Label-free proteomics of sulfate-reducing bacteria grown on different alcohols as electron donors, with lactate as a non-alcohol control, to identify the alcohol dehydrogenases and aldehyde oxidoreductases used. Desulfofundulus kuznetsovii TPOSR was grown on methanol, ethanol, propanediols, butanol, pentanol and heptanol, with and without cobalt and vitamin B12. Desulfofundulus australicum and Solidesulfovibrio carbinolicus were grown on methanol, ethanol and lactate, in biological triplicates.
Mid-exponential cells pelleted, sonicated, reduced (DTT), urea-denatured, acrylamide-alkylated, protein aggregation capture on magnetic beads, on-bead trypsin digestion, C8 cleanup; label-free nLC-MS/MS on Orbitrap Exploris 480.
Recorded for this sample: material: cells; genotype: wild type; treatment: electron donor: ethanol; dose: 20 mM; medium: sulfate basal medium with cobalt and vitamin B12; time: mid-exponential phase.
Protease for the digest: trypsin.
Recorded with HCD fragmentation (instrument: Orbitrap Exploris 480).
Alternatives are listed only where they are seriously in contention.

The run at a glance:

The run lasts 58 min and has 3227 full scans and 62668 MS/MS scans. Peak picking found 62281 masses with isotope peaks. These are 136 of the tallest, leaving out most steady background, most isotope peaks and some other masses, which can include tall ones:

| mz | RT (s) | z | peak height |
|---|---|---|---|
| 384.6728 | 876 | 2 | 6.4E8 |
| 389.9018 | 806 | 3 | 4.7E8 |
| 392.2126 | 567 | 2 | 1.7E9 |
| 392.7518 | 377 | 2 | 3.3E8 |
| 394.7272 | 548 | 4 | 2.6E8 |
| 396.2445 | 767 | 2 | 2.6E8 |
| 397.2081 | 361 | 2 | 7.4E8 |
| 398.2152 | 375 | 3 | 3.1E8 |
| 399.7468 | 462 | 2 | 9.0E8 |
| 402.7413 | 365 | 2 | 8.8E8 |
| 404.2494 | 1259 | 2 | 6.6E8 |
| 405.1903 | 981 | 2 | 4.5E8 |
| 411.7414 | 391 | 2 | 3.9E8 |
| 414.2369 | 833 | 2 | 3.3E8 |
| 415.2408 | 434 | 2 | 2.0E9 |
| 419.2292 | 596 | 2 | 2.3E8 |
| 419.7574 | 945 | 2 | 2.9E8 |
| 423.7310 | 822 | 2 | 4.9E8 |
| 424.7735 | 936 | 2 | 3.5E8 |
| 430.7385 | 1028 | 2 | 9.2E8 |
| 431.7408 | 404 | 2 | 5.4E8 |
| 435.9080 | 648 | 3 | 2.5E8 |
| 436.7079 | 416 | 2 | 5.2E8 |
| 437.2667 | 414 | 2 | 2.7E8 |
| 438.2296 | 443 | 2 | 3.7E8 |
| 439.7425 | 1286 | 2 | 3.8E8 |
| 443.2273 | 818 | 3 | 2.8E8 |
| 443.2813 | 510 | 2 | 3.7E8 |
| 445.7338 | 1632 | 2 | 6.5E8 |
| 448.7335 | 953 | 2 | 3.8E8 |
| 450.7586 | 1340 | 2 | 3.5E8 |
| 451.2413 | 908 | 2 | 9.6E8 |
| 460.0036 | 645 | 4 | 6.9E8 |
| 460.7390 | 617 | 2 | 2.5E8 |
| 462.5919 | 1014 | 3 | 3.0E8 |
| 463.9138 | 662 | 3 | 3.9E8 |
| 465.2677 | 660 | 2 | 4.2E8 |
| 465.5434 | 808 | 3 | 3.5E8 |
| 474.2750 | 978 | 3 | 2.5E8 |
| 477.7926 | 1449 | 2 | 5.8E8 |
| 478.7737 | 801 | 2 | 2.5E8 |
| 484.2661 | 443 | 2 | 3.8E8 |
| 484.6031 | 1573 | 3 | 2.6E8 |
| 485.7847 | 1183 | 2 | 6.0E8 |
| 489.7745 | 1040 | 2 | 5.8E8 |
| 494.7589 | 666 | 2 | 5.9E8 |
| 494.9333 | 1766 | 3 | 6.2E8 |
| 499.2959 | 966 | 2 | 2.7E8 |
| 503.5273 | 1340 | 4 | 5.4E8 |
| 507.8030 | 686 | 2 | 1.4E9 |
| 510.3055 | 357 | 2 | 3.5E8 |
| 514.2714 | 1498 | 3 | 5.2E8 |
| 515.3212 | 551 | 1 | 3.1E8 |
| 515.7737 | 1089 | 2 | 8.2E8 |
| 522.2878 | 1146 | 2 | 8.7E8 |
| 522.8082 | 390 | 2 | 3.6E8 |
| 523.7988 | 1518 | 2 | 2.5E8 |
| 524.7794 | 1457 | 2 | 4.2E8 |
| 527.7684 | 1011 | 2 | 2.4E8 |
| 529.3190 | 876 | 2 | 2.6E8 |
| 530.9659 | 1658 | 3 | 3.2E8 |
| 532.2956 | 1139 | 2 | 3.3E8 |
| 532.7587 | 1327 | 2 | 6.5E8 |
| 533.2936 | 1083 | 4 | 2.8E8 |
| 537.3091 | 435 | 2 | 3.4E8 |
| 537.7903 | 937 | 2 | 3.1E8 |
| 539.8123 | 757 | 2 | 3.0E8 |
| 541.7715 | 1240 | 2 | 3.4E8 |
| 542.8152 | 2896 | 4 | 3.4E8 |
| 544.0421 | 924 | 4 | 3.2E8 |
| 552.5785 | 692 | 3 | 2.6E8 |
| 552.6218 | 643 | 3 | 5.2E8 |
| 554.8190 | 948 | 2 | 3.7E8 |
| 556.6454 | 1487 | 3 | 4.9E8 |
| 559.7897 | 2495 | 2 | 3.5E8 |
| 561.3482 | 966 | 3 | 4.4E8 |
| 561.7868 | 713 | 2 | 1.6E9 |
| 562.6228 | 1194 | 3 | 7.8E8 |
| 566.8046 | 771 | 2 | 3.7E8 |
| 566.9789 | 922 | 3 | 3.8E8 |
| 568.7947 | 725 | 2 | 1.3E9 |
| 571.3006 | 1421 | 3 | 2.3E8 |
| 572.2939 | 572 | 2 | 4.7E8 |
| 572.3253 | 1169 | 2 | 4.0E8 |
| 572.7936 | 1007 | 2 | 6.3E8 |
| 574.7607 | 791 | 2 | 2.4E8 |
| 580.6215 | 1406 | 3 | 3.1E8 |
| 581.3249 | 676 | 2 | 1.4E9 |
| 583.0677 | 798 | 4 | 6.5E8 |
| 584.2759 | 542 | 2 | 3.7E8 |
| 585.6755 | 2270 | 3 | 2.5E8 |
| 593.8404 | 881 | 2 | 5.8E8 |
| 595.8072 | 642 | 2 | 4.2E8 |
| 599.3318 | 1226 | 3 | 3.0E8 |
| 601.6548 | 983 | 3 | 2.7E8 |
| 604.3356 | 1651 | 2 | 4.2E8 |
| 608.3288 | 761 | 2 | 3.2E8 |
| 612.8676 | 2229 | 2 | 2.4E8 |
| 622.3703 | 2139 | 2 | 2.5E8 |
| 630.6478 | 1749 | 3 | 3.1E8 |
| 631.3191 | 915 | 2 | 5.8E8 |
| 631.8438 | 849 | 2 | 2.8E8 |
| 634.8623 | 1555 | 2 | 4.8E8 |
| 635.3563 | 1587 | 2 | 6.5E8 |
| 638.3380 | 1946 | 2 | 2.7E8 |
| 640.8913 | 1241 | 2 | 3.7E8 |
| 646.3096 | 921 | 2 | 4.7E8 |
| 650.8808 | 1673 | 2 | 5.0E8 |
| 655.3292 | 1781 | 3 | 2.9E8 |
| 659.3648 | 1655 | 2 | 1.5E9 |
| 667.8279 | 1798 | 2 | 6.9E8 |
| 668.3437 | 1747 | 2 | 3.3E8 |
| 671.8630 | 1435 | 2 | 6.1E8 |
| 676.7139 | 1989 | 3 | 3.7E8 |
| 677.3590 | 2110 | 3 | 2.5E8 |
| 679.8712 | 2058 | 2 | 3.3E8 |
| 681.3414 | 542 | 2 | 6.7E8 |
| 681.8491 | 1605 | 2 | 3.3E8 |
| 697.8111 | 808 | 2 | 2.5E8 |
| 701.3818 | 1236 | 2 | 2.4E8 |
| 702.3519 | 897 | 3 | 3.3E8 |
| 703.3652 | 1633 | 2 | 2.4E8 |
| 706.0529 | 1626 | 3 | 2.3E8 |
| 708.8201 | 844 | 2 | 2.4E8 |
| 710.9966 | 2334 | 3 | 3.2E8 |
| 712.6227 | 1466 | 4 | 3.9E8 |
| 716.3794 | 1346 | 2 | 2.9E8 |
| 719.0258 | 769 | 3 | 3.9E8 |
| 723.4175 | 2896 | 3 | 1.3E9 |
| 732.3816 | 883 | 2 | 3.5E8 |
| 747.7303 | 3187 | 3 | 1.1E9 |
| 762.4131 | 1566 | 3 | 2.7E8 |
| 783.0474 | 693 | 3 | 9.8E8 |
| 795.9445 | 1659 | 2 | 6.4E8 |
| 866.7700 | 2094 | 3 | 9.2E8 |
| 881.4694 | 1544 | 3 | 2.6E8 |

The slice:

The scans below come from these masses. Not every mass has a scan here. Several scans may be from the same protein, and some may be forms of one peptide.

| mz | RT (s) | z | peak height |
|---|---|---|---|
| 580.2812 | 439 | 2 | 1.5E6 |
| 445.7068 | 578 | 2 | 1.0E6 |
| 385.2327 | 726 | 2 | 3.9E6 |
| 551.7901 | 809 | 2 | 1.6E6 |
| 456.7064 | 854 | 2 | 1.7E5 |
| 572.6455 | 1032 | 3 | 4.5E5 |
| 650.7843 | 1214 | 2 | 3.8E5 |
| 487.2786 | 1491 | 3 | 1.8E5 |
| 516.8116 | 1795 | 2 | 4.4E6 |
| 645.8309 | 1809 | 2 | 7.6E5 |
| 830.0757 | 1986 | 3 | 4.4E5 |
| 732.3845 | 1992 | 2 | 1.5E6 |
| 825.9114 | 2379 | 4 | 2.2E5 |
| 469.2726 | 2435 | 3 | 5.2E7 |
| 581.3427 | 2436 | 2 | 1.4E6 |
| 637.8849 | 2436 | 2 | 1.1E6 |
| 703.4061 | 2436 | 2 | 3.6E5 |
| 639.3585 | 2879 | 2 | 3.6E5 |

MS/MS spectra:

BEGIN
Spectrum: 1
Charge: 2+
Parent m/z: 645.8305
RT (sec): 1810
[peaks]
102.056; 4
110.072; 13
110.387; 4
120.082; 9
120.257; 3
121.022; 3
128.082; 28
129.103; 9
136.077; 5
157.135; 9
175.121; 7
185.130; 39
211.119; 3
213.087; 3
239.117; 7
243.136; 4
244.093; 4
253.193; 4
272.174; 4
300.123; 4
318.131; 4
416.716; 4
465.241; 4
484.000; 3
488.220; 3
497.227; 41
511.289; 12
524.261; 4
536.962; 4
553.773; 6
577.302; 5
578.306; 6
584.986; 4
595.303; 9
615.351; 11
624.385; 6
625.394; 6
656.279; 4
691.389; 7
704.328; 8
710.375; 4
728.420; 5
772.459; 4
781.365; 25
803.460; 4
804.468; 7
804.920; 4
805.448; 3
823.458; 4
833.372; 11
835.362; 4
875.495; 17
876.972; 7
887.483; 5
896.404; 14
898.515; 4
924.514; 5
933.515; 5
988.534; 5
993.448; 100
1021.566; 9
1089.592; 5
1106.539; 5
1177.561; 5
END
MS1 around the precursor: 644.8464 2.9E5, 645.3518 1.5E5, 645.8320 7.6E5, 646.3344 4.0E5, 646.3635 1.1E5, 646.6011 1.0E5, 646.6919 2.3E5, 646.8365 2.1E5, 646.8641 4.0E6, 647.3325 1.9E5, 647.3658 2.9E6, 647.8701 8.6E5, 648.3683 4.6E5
Peptide: IAIPDGEAWYR, 99%
From: NADH:flavin oxidoreductase (C3Y92_04600, A0A4P6HKY1, Solidesulfovibrio carbinolicus)
Fragment ions: E immonium (102.056) | Y immonium (136.077) | a2+ (157.135) | y1+ (175.121) | b2+ (185.130) | PD internal (213.087) | y8-H2O++ (488.220) | y8++ (497.227) | y3+ (524.261) | y9++ (553.773) | y4+ (595.303) | y6+ (781.365) | y7+ (896.404) | y8+ (993.448) | y9+ (1106.539) | y10+ (1177.561)

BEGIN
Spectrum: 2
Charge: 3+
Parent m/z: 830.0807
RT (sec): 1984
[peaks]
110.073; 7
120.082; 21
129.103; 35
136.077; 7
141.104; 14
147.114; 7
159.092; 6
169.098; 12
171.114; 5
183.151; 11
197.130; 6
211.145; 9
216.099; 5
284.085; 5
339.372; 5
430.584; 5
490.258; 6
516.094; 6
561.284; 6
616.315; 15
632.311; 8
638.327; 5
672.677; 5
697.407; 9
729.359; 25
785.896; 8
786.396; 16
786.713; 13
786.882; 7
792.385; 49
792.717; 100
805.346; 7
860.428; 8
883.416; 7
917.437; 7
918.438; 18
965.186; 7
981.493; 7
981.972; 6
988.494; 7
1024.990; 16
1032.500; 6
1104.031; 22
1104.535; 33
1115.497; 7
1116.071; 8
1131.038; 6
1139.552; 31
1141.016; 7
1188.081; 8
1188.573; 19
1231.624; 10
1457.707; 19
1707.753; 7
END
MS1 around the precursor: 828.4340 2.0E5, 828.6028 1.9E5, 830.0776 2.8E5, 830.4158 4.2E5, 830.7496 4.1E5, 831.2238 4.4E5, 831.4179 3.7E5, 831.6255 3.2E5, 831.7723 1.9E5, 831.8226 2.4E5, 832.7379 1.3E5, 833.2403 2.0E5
Peptide: LEAEVRAGGAGYGPELEEGLWER, 50%
From: Uncharacterized protein (C3Y92_18340, A0A4P6HSC5, Solidesulfovibrio carbinolicus), if the peptide is right
Fragment ions: Y immonium (136.077) | W immonium (159.092) | b13++ (616.315) | b15++ (729.359) | b16++ (785.896) | b16++ iso1 (786.396) | y22+++ (792.385) | y22+++ iso1 (792.717) | y7+ (918.438) | y22++ (1188.081) | y22++ iso1 (1188.573) | b13+ (1231.624) | b15+ (1457.707)

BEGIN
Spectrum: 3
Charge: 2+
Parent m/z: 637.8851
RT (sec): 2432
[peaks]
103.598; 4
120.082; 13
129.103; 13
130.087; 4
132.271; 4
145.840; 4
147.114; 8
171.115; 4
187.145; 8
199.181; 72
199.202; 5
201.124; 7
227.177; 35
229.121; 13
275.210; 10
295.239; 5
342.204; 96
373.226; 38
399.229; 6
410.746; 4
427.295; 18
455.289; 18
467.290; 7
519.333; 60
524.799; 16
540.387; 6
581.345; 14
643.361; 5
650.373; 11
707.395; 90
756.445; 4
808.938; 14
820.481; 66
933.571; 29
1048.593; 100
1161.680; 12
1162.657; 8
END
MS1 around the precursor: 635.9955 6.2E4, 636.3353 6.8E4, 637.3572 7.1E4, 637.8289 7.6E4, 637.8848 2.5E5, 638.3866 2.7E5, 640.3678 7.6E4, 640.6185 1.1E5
Peptide: LLDLLGMPFKK, 99%
From: Large ribosomal subunit protein uL5 (rplE, A0A4P6HML8, Solidesulfovibrio carbinolicus)
Fragment ions: F immonium (120.082) | y1-H2O+ (129.103) | y1-NH3+ (130.087) | y1+ (147.114) | LG internal (171.115) | a2+ (199.181) | LD-CO internal (201.124) | b2+ (227.177) | LD internal (229.121) | y2+ (275.210) | b3+ (342.204) | PFK internal (373.226) | DLLG internal (399.229) | y7++ (410.746) | a4+ (427.295) | b4+ (455.289) | y8++ (467.290) | y4+ (519.333) | y9++ (524.799) | y10++ (581.345) | y5+ (650.373) | y6+ (707.395) | b7+ (756.445) | y7+ (820.481) | y8+ (933.571) | y9+ (1048.593) | y10+ (1161.680)

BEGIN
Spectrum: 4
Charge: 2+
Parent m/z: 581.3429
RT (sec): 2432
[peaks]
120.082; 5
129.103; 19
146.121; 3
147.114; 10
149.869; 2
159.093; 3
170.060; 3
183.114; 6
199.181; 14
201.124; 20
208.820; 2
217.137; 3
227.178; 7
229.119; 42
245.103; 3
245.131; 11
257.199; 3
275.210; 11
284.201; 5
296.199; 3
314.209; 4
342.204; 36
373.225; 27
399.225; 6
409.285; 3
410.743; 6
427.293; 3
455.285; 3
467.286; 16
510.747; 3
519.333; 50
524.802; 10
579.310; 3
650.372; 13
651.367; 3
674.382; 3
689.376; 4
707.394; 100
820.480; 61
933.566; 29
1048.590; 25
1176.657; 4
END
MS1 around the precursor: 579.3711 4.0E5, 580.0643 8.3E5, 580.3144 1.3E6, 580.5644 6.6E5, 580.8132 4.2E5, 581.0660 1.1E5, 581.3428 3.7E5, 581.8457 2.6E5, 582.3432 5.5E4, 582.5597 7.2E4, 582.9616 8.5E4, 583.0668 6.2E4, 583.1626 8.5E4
Relative to scan 3, the neutral mass is about 113.08 Da lighter. The two peak together, so the shorter may have broken off the longer in the ion source. Shared peaks include that scan's y5+, y6+, y7+, y7++, y8+, y8++, y9+ and y9++. Shifted by that mass: that scan's b3+ to 229.119 (b2+ here), b4+ to 342.204 (b3+ here).
Peptide: LDLLGMPFKK, 99%
From: Large ribosomal subunit protein uL5 (rplE, A0A4P6HML8, Solidesulfovibrio carbinolicus)
Fragment ions: F immonium (120.082) | y1-H2O+ (129.103) | y1+ (147.114) | LL-CO internal (199.181) | a2+ (201.124) | PF-CO internal (217.137) | LL internal (227.178) | b2+ (229.119) | PF internal (245.131) | y2-H2O+ (257.199) | y2+ (275.210) | LLG internal (284.201) | a3+ (314.209) | b3+ (342.204) | PFK internal (373.225) | DLLG internal (399.225) | y7++ (410.743) | a4+ (427.293) | b4+ (455.285) | y8++ (467.286) | y4+ (519.333) | y9++ (524.802) | y5+ (650.372) | y6+ (707.394) | y7+ (820.480) | y8+ (933.566) | y9+ (1048.590)

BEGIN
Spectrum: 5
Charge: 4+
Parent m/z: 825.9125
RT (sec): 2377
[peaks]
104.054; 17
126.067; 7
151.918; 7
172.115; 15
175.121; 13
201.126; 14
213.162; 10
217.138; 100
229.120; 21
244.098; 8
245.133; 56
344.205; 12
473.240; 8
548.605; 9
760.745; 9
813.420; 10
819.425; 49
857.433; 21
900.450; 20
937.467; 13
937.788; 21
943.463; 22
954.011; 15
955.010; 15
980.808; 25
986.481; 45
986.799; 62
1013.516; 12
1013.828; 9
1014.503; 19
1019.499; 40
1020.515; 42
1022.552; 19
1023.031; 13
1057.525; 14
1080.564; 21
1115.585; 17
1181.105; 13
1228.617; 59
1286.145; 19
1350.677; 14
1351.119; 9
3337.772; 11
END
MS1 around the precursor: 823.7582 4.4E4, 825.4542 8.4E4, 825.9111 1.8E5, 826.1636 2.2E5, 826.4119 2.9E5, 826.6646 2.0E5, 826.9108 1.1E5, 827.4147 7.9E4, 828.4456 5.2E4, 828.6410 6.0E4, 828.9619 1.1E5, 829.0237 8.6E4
Peptide: MLVEEENPEADHSQEYERVILQELMLR, 90%
From: Uncharacterized protein (C3Y92_12645, A0A4P6HRV3, Solidesulfovibrio carbinolicus)
Fragment ions: M immonium (104.054) | y1+ (175.121) | VE-CO internal (201.126) | LV internal (213.162) | a2+ (217.138) | VE internal (229.120) | b2+ (245.133) | b3+ (344.205) | b4+ (473.240) | y20+++ (819.425) | y21+++ (857.433) | y22+++ (900.450) | y23+++ (943.463) | y15++ (954.011) | y24+++ (986.481) | y25+++ (1019.499) | y16++ (1022.552) | y18++ (1115.585) | y20++ (1228.617)

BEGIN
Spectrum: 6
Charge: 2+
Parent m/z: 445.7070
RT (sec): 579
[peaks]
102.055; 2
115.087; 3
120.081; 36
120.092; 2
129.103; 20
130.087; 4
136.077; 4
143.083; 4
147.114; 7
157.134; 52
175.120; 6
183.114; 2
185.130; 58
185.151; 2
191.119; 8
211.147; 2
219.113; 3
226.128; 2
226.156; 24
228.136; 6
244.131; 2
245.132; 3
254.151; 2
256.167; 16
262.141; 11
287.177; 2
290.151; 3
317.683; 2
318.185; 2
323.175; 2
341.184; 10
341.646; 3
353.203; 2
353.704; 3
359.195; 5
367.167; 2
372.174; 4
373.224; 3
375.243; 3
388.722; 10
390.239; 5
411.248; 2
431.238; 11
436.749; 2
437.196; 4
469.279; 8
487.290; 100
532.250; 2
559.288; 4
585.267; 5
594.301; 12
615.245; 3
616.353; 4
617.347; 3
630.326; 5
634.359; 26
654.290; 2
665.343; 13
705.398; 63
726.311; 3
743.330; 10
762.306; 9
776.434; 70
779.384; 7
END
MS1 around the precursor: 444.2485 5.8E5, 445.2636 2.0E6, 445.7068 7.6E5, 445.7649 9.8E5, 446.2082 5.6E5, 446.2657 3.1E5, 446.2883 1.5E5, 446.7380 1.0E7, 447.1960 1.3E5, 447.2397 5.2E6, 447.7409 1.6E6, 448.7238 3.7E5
Peptide: unidentified
Some peaks fit a peptide that may have been co-isolated: IAAFPKDK/2 at m/z 445.26, with y1+ (147.114) | b2+ (185.130) | b3+ (256.167) | y2+ (262.141) | y4+ (487.290) | y5+ (634.359) | y6+ (705.398) | y7+ (776.434)

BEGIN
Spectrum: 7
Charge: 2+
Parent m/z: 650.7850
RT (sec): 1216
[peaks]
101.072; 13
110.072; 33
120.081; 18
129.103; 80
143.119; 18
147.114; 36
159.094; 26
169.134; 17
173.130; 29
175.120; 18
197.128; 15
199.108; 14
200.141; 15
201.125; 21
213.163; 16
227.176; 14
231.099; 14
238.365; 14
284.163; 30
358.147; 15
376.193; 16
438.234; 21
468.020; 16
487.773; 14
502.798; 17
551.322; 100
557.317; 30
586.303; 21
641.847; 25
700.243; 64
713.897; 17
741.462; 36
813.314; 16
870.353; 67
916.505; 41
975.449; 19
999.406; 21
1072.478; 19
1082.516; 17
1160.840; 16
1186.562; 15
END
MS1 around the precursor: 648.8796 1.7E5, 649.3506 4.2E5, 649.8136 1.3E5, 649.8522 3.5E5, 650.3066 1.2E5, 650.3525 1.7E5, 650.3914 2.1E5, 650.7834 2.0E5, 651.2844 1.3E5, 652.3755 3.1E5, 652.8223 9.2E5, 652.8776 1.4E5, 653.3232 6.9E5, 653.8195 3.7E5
Peptide: none found

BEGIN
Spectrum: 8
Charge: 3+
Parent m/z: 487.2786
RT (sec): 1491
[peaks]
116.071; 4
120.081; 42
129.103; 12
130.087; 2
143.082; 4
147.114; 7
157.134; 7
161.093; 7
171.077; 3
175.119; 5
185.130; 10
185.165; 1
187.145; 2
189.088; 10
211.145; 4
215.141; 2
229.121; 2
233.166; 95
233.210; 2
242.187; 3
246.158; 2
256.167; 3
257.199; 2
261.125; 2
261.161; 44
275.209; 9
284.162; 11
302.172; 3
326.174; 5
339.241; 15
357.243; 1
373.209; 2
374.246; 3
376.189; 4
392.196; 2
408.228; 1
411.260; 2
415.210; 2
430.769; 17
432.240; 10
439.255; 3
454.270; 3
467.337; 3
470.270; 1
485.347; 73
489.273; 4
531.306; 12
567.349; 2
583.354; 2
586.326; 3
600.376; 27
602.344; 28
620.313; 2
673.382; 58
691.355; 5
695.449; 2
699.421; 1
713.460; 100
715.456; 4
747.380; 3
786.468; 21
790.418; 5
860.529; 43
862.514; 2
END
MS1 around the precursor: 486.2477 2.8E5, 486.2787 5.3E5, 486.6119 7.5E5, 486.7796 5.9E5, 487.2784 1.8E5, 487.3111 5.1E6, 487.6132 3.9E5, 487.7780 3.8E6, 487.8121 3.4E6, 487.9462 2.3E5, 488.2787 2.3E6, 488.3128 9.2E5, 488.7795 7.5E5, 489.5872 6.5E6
Peptide: unknown
Some peaks fit a peptide that may have been co-isolated: STIAAVWAR/2 at m/z 487.78, with y1+ (175.119) | b2+ (189.088) | y2+ (246.158) | b3+ (302.172) | b4+ (373.209) | y4+ (531.306) | y5+ (602.344) | y6+ (673.382) | y7+ (786.468)

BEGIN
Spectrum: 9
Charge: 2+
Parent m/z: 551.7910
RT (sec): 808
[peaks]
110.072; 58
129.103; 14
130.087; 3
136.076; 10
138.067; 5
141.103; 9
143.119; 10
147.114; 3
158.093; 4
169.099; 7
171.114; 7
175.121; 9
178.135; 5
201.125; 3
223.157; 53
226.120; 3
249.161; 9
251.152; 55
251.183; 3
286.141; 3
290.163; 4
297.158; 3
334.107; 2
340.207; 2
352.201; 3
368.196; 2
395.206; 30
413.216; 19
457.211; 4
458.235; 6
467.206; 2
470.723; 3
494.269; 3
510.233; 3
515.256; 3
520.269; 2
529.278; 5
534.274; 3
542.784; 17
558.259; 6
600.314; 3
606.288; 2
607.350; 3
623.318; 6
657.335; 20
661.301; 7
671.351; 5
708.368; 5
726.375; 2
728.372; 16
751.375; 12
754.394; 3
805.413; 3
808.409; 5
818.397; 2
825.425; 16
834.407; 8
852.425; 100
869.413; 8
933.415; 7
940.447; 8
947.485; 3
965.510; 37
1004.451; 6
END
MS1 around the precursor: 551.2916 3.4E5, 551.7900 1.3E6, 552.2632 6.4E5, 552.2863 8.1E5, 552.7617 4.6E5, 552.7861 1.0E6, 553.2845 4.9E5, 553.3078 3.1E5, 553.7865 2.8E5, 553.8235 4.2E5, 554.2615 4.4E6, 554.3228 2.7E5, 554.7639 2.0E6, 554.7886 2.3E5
Peptide: HLTQLDGYR, 99%
From: Cytotoxic translational repressor of toxin-antitoxin stability system (C3Y92_02190, A0A4P6HGC5, Solidesulfovibrio carbinolicus)
Fragment ions: H immonium (110.072) | Y immonium (136.076) | y1-NH3+ (158.093) | y1+ (175.121) | a2+ (223.157) | b2+ (251.152) | b3+ (352.201) | y3+ (395.206) | y4+ (510.233) | parent-H2O++ (542.784) | y5-NH3+ (606.288) | y5+ (623.318) | b6+ (708.368) | y6+ (751.375) | y7-H2O+ (834.407) | y7+ (852.425) | y8+ (965.510)
Probably mixed in: VADM[Oxidation]LTYM[Oxidation]K/2 at m/z 552.26, with y1+ (147.114) | b2+ (171.114) | b3+ (286.141) | y3+ (457.211) | y4+ (558.259) | y5+ (671.351) | y7+ (933.415) | y8+ (1004.451)

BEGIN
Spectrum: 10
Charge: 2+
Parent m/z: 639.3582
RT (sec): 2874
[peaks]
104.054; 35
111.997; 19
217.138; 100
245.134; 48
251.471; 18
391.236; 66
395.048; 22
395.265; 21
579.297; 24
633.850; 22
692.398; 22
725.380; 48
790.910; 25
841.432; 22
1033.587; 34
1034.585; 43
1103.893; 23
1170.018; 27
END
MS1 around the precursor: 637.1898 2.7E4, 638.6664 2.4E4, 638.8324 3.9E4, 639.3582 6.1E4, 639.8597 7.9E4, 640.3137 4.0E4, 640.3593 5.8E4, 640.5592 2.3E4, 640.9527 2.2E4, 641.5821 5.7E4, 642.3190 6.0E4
Peptide: MLLDLLGMPFK, 90%
From: Large ribosomal subunit protein uL5 (rplE, A0A4P6HML8, Solidesulfovibrio carbinolicus)
Fragment ions: M immonium (104.054) | a2+ (217.138) | b2+ (245.134) | y3+ (391.236) | y5+ (579.297) | y9+ (1033.587) | y9+ iso1 (1034.585)

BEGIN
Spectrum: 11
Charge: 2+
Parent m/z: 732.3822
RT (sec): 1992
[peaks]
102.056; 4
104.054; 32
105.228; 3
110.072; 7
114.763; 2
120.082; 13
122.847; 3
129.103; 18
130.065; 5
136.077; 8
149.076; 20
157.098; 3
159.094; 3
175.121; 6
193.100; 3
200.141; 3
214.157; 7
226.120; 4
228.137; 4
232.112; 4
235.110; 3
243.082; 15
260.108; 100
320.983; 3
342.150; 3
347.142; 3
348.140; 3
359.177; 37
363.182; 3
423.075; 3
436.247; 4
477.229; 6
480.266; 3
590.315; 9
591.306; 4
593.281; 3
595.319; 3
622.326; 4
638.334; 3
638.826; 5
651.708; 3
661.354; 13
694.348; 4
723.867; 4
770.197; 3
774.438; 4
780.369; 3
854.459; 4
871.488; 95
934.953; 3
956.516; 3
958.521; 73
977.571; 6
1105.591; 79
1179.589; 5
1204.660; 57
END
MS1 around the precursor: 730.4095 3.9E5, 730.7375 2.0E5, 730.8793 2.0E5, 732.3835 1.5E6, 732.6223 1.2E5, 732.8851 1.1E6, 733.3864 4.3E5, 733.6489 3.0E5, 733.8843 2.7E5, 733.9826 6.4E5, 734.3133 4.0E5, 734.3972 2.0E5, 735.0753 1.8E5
Peptide: MQVFSPIAINGMR, 99%
From: NADH:flavin oxidoreductase (C3Y92_04600, A0A4P6HKY1, Solidesulfovibrio carbinolicus)
Fragment ions: M immonium (104.054) | F immonium (120.082) | y1+ (175.121) | QV-CO internal (200.141) | QV internal (228.137) | a2+ (232.112) | FS internal (235.110) | b2-NH3+ (243.082) | b2+ (260.108) | b3-NH3+ (342.150) | b3+ (359.177) | y3+ (363.182) | y8++ (436.247) | y4+ (477.229) | y5+ (590.315) | b5+ (593.281) | y6+ (661.354) | parent-NH3++ (723.867) | y7+ (774.438) | y8-NH3+ (854.459) | y8+ (871.488) | y9+ (958.521) | y10+ (1105.591) | y11+ (1204.660)

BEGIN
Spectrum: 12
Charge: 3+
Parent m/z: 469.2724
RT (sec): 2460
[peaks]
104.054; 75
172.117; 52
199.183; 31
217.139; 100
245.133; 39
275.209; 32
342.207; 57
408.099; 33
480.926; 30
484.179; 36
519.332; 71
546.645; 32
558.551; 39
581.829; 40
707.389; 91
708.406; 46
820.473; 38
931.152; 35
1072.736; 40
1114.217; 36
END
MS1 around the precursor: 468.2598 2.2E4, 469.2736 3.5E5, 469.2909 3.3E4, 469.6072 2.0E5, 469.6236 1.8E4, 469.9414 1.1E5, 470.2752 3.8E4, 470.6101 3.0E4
Against scan 10, this peptide measures about 128.09 Da heavier. The peaks in common include scan 10's b2+. Moved by the same mass: that scan's y3+ to 519.332 (y4+ here), y5+ to 707.389 (y6+ here).
Peptide: MLLDLLGMPFKK, 90%
From: Large ribosomal subunit protein uL5 (rplE, A0A4P6HML8, Solidesulfovibrio carbinolicus)
Fragment ions: M immonium (104.054) | a2+ (217.139) | b2+ (245.133) | y2+ (275.209) | LLD internal (342.207) | y4+ (519.332) | y6+ (707.389) | y7+ (820.473)

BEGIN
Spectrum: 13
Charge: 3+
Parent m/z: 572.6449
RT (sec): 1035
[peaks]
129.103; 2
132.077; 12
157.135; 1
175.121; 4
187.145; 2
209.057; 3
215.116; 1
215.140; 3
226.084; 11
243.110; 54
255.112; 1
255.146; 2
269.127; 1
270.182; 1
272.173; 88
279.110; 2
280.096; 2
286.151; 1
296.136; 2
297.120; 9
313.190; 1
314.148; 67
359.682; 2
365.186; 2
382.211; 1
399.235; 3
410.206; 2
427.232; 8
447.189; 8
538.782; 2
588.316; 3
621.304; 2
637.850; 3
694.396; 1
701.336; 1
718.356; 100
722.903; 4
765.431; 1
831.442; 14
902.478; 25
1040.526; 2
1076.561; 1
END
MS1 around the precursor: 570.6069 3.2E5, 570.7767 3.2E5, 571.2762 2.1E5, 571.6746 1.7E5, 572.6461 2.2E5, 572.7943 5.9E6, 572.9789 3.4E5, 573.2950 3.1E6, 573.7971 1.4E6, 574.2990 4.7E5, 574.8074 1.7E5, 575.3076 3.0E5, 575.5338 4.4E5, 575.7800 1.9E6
Peptide: GDVGLVVSSHAYVEKR, 90%
From: NADH:flavin oxidoreductase (C3Y92_04600, A0A4P6HKY1, Solidesulfovibrio carbinolicus)
Fragment ions: y1+ (175.121) | y9++ (538.782) | y10++ (588.316) | y11++ (637.850) | y5+ (694.396) | y13++ (722.903) | y6+ (765.431) | y9+ (1076.561)
Probably mixed in: NQAIPAYDPR/2 at m/z 572.79, with b2+ (243.110) | y2+ (272.173) | b3+ (314.148) | b4+ (427.232) | y5+ (621.304) | y6+ (718.356) | y7+ (831.442) | y8+ (902.478)

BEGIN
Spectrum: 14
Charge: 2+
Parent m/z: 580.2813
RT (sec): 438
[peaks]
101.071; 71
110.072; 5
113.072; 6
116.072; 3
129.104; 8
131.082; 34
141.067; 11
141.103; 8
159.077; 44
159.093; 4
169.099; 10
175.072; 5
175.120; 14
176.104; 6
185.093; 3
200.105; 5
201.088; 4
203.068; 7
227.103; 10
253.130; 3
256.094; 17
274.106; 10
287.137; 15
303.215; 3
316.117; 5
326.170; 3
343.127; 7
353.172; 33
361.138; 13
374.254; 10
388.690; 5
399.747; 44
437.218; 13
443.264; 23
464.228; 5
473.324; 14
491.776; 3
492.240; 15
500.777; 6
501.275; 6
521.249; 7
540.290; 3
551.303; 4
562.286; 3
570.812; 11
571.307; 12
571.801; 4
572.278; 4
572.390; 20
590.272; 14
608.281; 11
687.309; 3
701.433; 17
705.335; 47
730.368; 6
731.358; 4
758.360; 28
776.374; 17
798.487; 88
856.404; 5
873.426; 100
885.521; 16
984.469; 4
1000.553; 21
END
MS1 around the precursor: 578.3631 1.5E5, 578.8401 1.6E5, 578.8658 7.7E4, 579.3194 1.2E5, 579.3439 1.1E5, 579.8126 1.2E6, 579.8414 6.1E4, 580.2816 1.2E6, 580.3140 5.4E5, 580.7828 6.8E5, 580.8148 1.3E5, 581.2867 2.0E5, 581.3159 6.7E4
Peptide: SAQPAPSGPNHP, 99%
From: TVP38/TMEM64 family membrane protein (C3Y92_17635, A0A4P6HQA7, Solidesulfovibrio carbinolicus)
Fragment ions: Q immonium (101.071) | H immonium (110.072) | y1+ (116.072) | a2+ (131.082) | b2-H2O+ (141.067) | PA-CO internal (141.103) | b2+ (159.077) | PA internal (169.099) | PS internal (185.093) | AQ internal (200.105) | y2+ (253.130) | b3+ (287.137) | y7++ (353.172) | y8++ (388.690) | y9++ (437.218) | y4+ (464.228) | y10-H2O++ (492.240) | y5+ (521.249) | y6-H2O+ (590.272) | y6+ (608.281) | y7+ (705.335) | y8-H2O+ (758.360) | y8+ (776.374) | y9-NH3+ (856.404) | y9+ (873.426) | y10-NH3+ (984.469)

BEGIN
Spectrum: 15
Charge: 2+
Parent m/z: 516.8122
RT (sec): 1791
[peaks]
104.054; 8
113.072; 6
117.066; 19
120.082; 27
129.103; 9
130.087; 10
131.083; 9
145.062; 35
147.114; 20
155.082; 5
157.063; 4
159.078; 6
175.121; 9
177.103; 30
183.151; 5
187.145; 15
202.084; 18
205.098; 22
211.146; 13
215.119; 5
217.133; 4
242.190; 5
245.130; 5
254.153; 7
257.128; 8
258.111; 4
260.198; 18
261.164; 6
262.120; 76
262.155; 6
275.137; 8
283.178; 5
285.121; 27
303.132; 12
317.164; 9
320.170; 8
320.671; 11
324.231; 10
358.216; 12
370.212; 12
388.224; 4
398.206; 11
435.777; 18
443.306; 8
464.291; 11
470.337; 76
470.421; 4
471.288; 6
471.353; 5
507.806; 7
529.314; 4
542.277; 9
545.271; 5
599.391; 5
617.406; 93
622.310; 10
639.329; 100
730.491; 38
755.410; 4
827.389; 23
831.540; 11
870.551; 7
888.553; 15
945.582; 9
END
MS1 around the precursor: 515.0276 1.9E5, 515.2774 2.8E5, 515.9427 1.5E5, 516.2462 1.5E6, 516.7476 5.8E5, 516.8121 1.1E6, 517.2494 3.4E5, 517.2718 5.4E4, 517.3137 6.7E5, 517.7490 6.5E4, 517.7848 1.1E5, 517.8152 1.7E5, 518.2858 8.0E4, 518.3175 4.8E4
Peptide: SGGTIFPIIK, 99%
From: Anion permease (C3Y92_17540, A0A4P6HTZ3, Solidesulfovibrio carbinolicus)
Fragment ions: a2+ (117.066) | F immonium (120.082) | y1-H2O+ (129.103) | y1-NH3+ (130.087) | GT-CO internal (131.083) | b2+ (145.062) | y1+ (147.114) | GT internal (159.078) | PI-CO internal (183.151) | b3+ (202.084) | PI internal (211.146) | FP-CO internal (217.133) | y2-H2O+ (242.190) | FP internal (245.130) | y2+ (260.198) | a4+ (275.137) | b4-H2O+ (285.121) | b4+ (303.132) | PII internal (324.231) | IFP internal (358.216) | b5-H2O+ (398.206) | y8-H2O++ (435.777) | y9-H2O++ (464.291) | y4+ (470.337) | parent-H2O++ (507.806) | b6-H2O+ (545.271) | y5+ (617.406) | y6+ (730.491) | b8-H2O+ (755.410) | y7+ (831.540) | y8-H2O+ (870.551) | y8+ (888.553) | y9+ (945.582)
Probably mixed in: GFGMPGYFR/2 at m/z 516.25, with y1+ (175.121) | b2+ (205.098) | b3+ (262.120) | y4+ (542.277) | y5+ (639.329) | y7+ (827.389)

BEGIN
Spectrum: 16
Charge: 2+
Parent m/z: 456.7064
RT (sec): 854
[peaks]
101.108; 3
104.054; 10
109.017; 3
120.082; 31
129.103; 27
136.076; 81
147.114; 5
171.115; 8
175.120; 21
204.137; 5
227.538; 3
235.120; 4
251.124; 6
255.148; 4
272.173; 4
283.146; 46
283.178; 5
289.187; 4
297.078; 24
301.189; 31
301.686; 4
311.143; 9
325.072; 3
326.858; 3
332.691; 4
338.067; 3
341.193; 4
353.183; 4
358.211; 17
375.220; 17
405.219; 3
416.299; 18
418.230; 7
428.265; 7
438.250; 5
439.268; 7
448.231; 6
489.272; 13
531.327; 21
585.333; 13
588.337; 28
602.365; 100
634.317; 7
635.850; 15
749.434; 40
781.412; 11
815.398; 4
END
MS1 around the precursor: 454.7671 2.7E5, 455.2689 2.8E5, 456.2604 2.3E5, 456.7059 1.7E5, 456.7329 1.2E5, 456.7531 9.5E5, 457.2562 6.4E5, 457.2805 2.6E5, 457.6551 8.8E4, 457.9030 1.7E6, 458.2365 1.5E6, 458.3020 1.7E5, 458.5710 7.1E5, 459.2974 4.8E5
Peptide: none found

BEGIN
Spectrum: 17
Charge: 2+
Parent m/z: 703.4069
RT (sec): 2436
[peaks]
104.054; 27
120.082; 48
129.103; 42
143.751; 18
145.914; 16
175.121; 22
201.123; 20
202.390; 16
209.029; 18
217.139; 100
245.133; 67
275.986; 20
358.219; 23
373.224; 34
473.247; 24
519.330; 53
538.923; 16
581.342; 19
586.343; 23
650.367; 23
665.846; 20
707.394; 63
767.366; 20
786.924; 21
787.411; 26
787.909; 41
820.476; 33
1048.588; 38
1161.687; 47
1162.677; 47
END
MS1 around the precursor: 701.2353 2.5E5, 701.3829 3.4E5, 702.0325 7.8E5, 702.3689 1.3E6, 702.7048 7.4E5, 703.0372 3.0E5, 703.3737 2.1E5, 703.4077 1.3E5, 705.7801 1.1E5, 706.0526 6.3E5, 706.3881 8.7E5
Same neutral mass as scan 12, at another charge and at about the same time. The peaks in common include scan 12's b2+, y4+, y6+ and y7+.
Peptide: MLLDLLGMPFKK, 99%
From: Large ribosomal subunit protein uL5 (rplE, A0A4P6HML8, Solidesulfovibrio carbinolicus)
Fragment ions: M immonium (104.054) | F immonium (120.082) | y1-H2O+ (129.103) | a2+ (217.139) | b2+ (245.133) | b3+ (358.219) | PFK internal (373.224) | b4+ (473.247) | y4+ (519.330) | y10++ (581.342) | y5+ (650.367) | y6+ (707.394) | y7+ (820.476) | y9+ (1048.588) | y10+ (1161.687)

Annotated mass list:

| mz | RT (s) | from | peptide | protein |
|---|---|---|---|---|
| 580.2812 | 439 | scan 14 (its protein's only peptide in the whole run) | SAQPAPSGPNHP | TVP38/TMEM64 family membrane protein (A0A4P6HQA7) (rests on one peptide) |
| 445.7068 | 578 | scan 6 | no label | - |
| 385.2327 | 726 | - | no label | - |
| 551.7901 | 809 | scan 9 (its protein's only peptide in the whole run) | HLTQLDGYR | Cytotoxic translational repressor of toxin-antitoxin stability system (A0A4P6HGC5) (rests on one peptide) |
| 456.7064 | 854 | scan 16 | no label | - |
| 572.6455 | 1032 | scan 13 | GDVGLVVSSHAYVEKR | NADH:flavin oxidoreductase (A0A4P6HKY1) |
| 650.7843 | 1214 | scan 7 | no label | - |
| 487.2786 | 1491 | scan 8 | no label | - |
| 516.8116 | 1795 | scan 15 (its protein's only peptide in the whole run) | SGGTIFPIIK | Anion permease (A0A4P6HTZ3) (rests on one peptide) |
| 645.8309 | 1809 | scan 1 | IAIPDGEAWYR | NADH:flavin oxidoreductase (A0A4P6HKY1) |
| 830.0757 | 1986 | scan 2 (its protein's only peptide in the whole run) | LEAEVRAGGAGYGPELEEGLWER (uncertain) | Uncharacterized protein (A0A4P6HSC5), if the peptide is right (rests on one peptide) |
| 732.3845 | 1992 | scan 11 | MQVFSPIAINGMR | NADH:flavin oxidoreductase (A0A4P6HKY1) |
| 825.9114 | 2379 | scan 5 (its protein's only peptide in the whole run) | MLVEEENPEADHSQEYERVILQELMLR | Uncharacterized protein (A0A4P6HRV3) (rests on one peptide) |
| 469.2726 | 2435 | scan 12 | MLLDLLGMPFKK | rplE |
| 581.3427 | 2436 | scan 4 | LDLLGMPFKK | rplE |
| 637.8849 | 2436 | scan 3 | LLDLLGMPFKK | rplE |
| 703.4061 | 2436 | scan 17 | MLLDLLGMPFKK | rplE |
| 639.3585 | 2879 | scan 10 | MLLDLLGMPFK | rplE |

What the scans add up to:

- Scans 1, 11 and 13: 3 peptides of NADH:flavin oxidoreductase (C3Y92_04600, A0A4P6HKY1, Solidesulfovibrio carbinolicus). These scans cover residues 1-13, 48-63 and 265-275 of its 369 residues.
- Scans 3, 4, 10, 12 and 17: 4 peptides of Large ribosomal subunit protein uL5 (rplE, A0A4P6HML8, Solidesulfovibrio carbinolicus). These scans cover residues 168-179 of its 179 residues.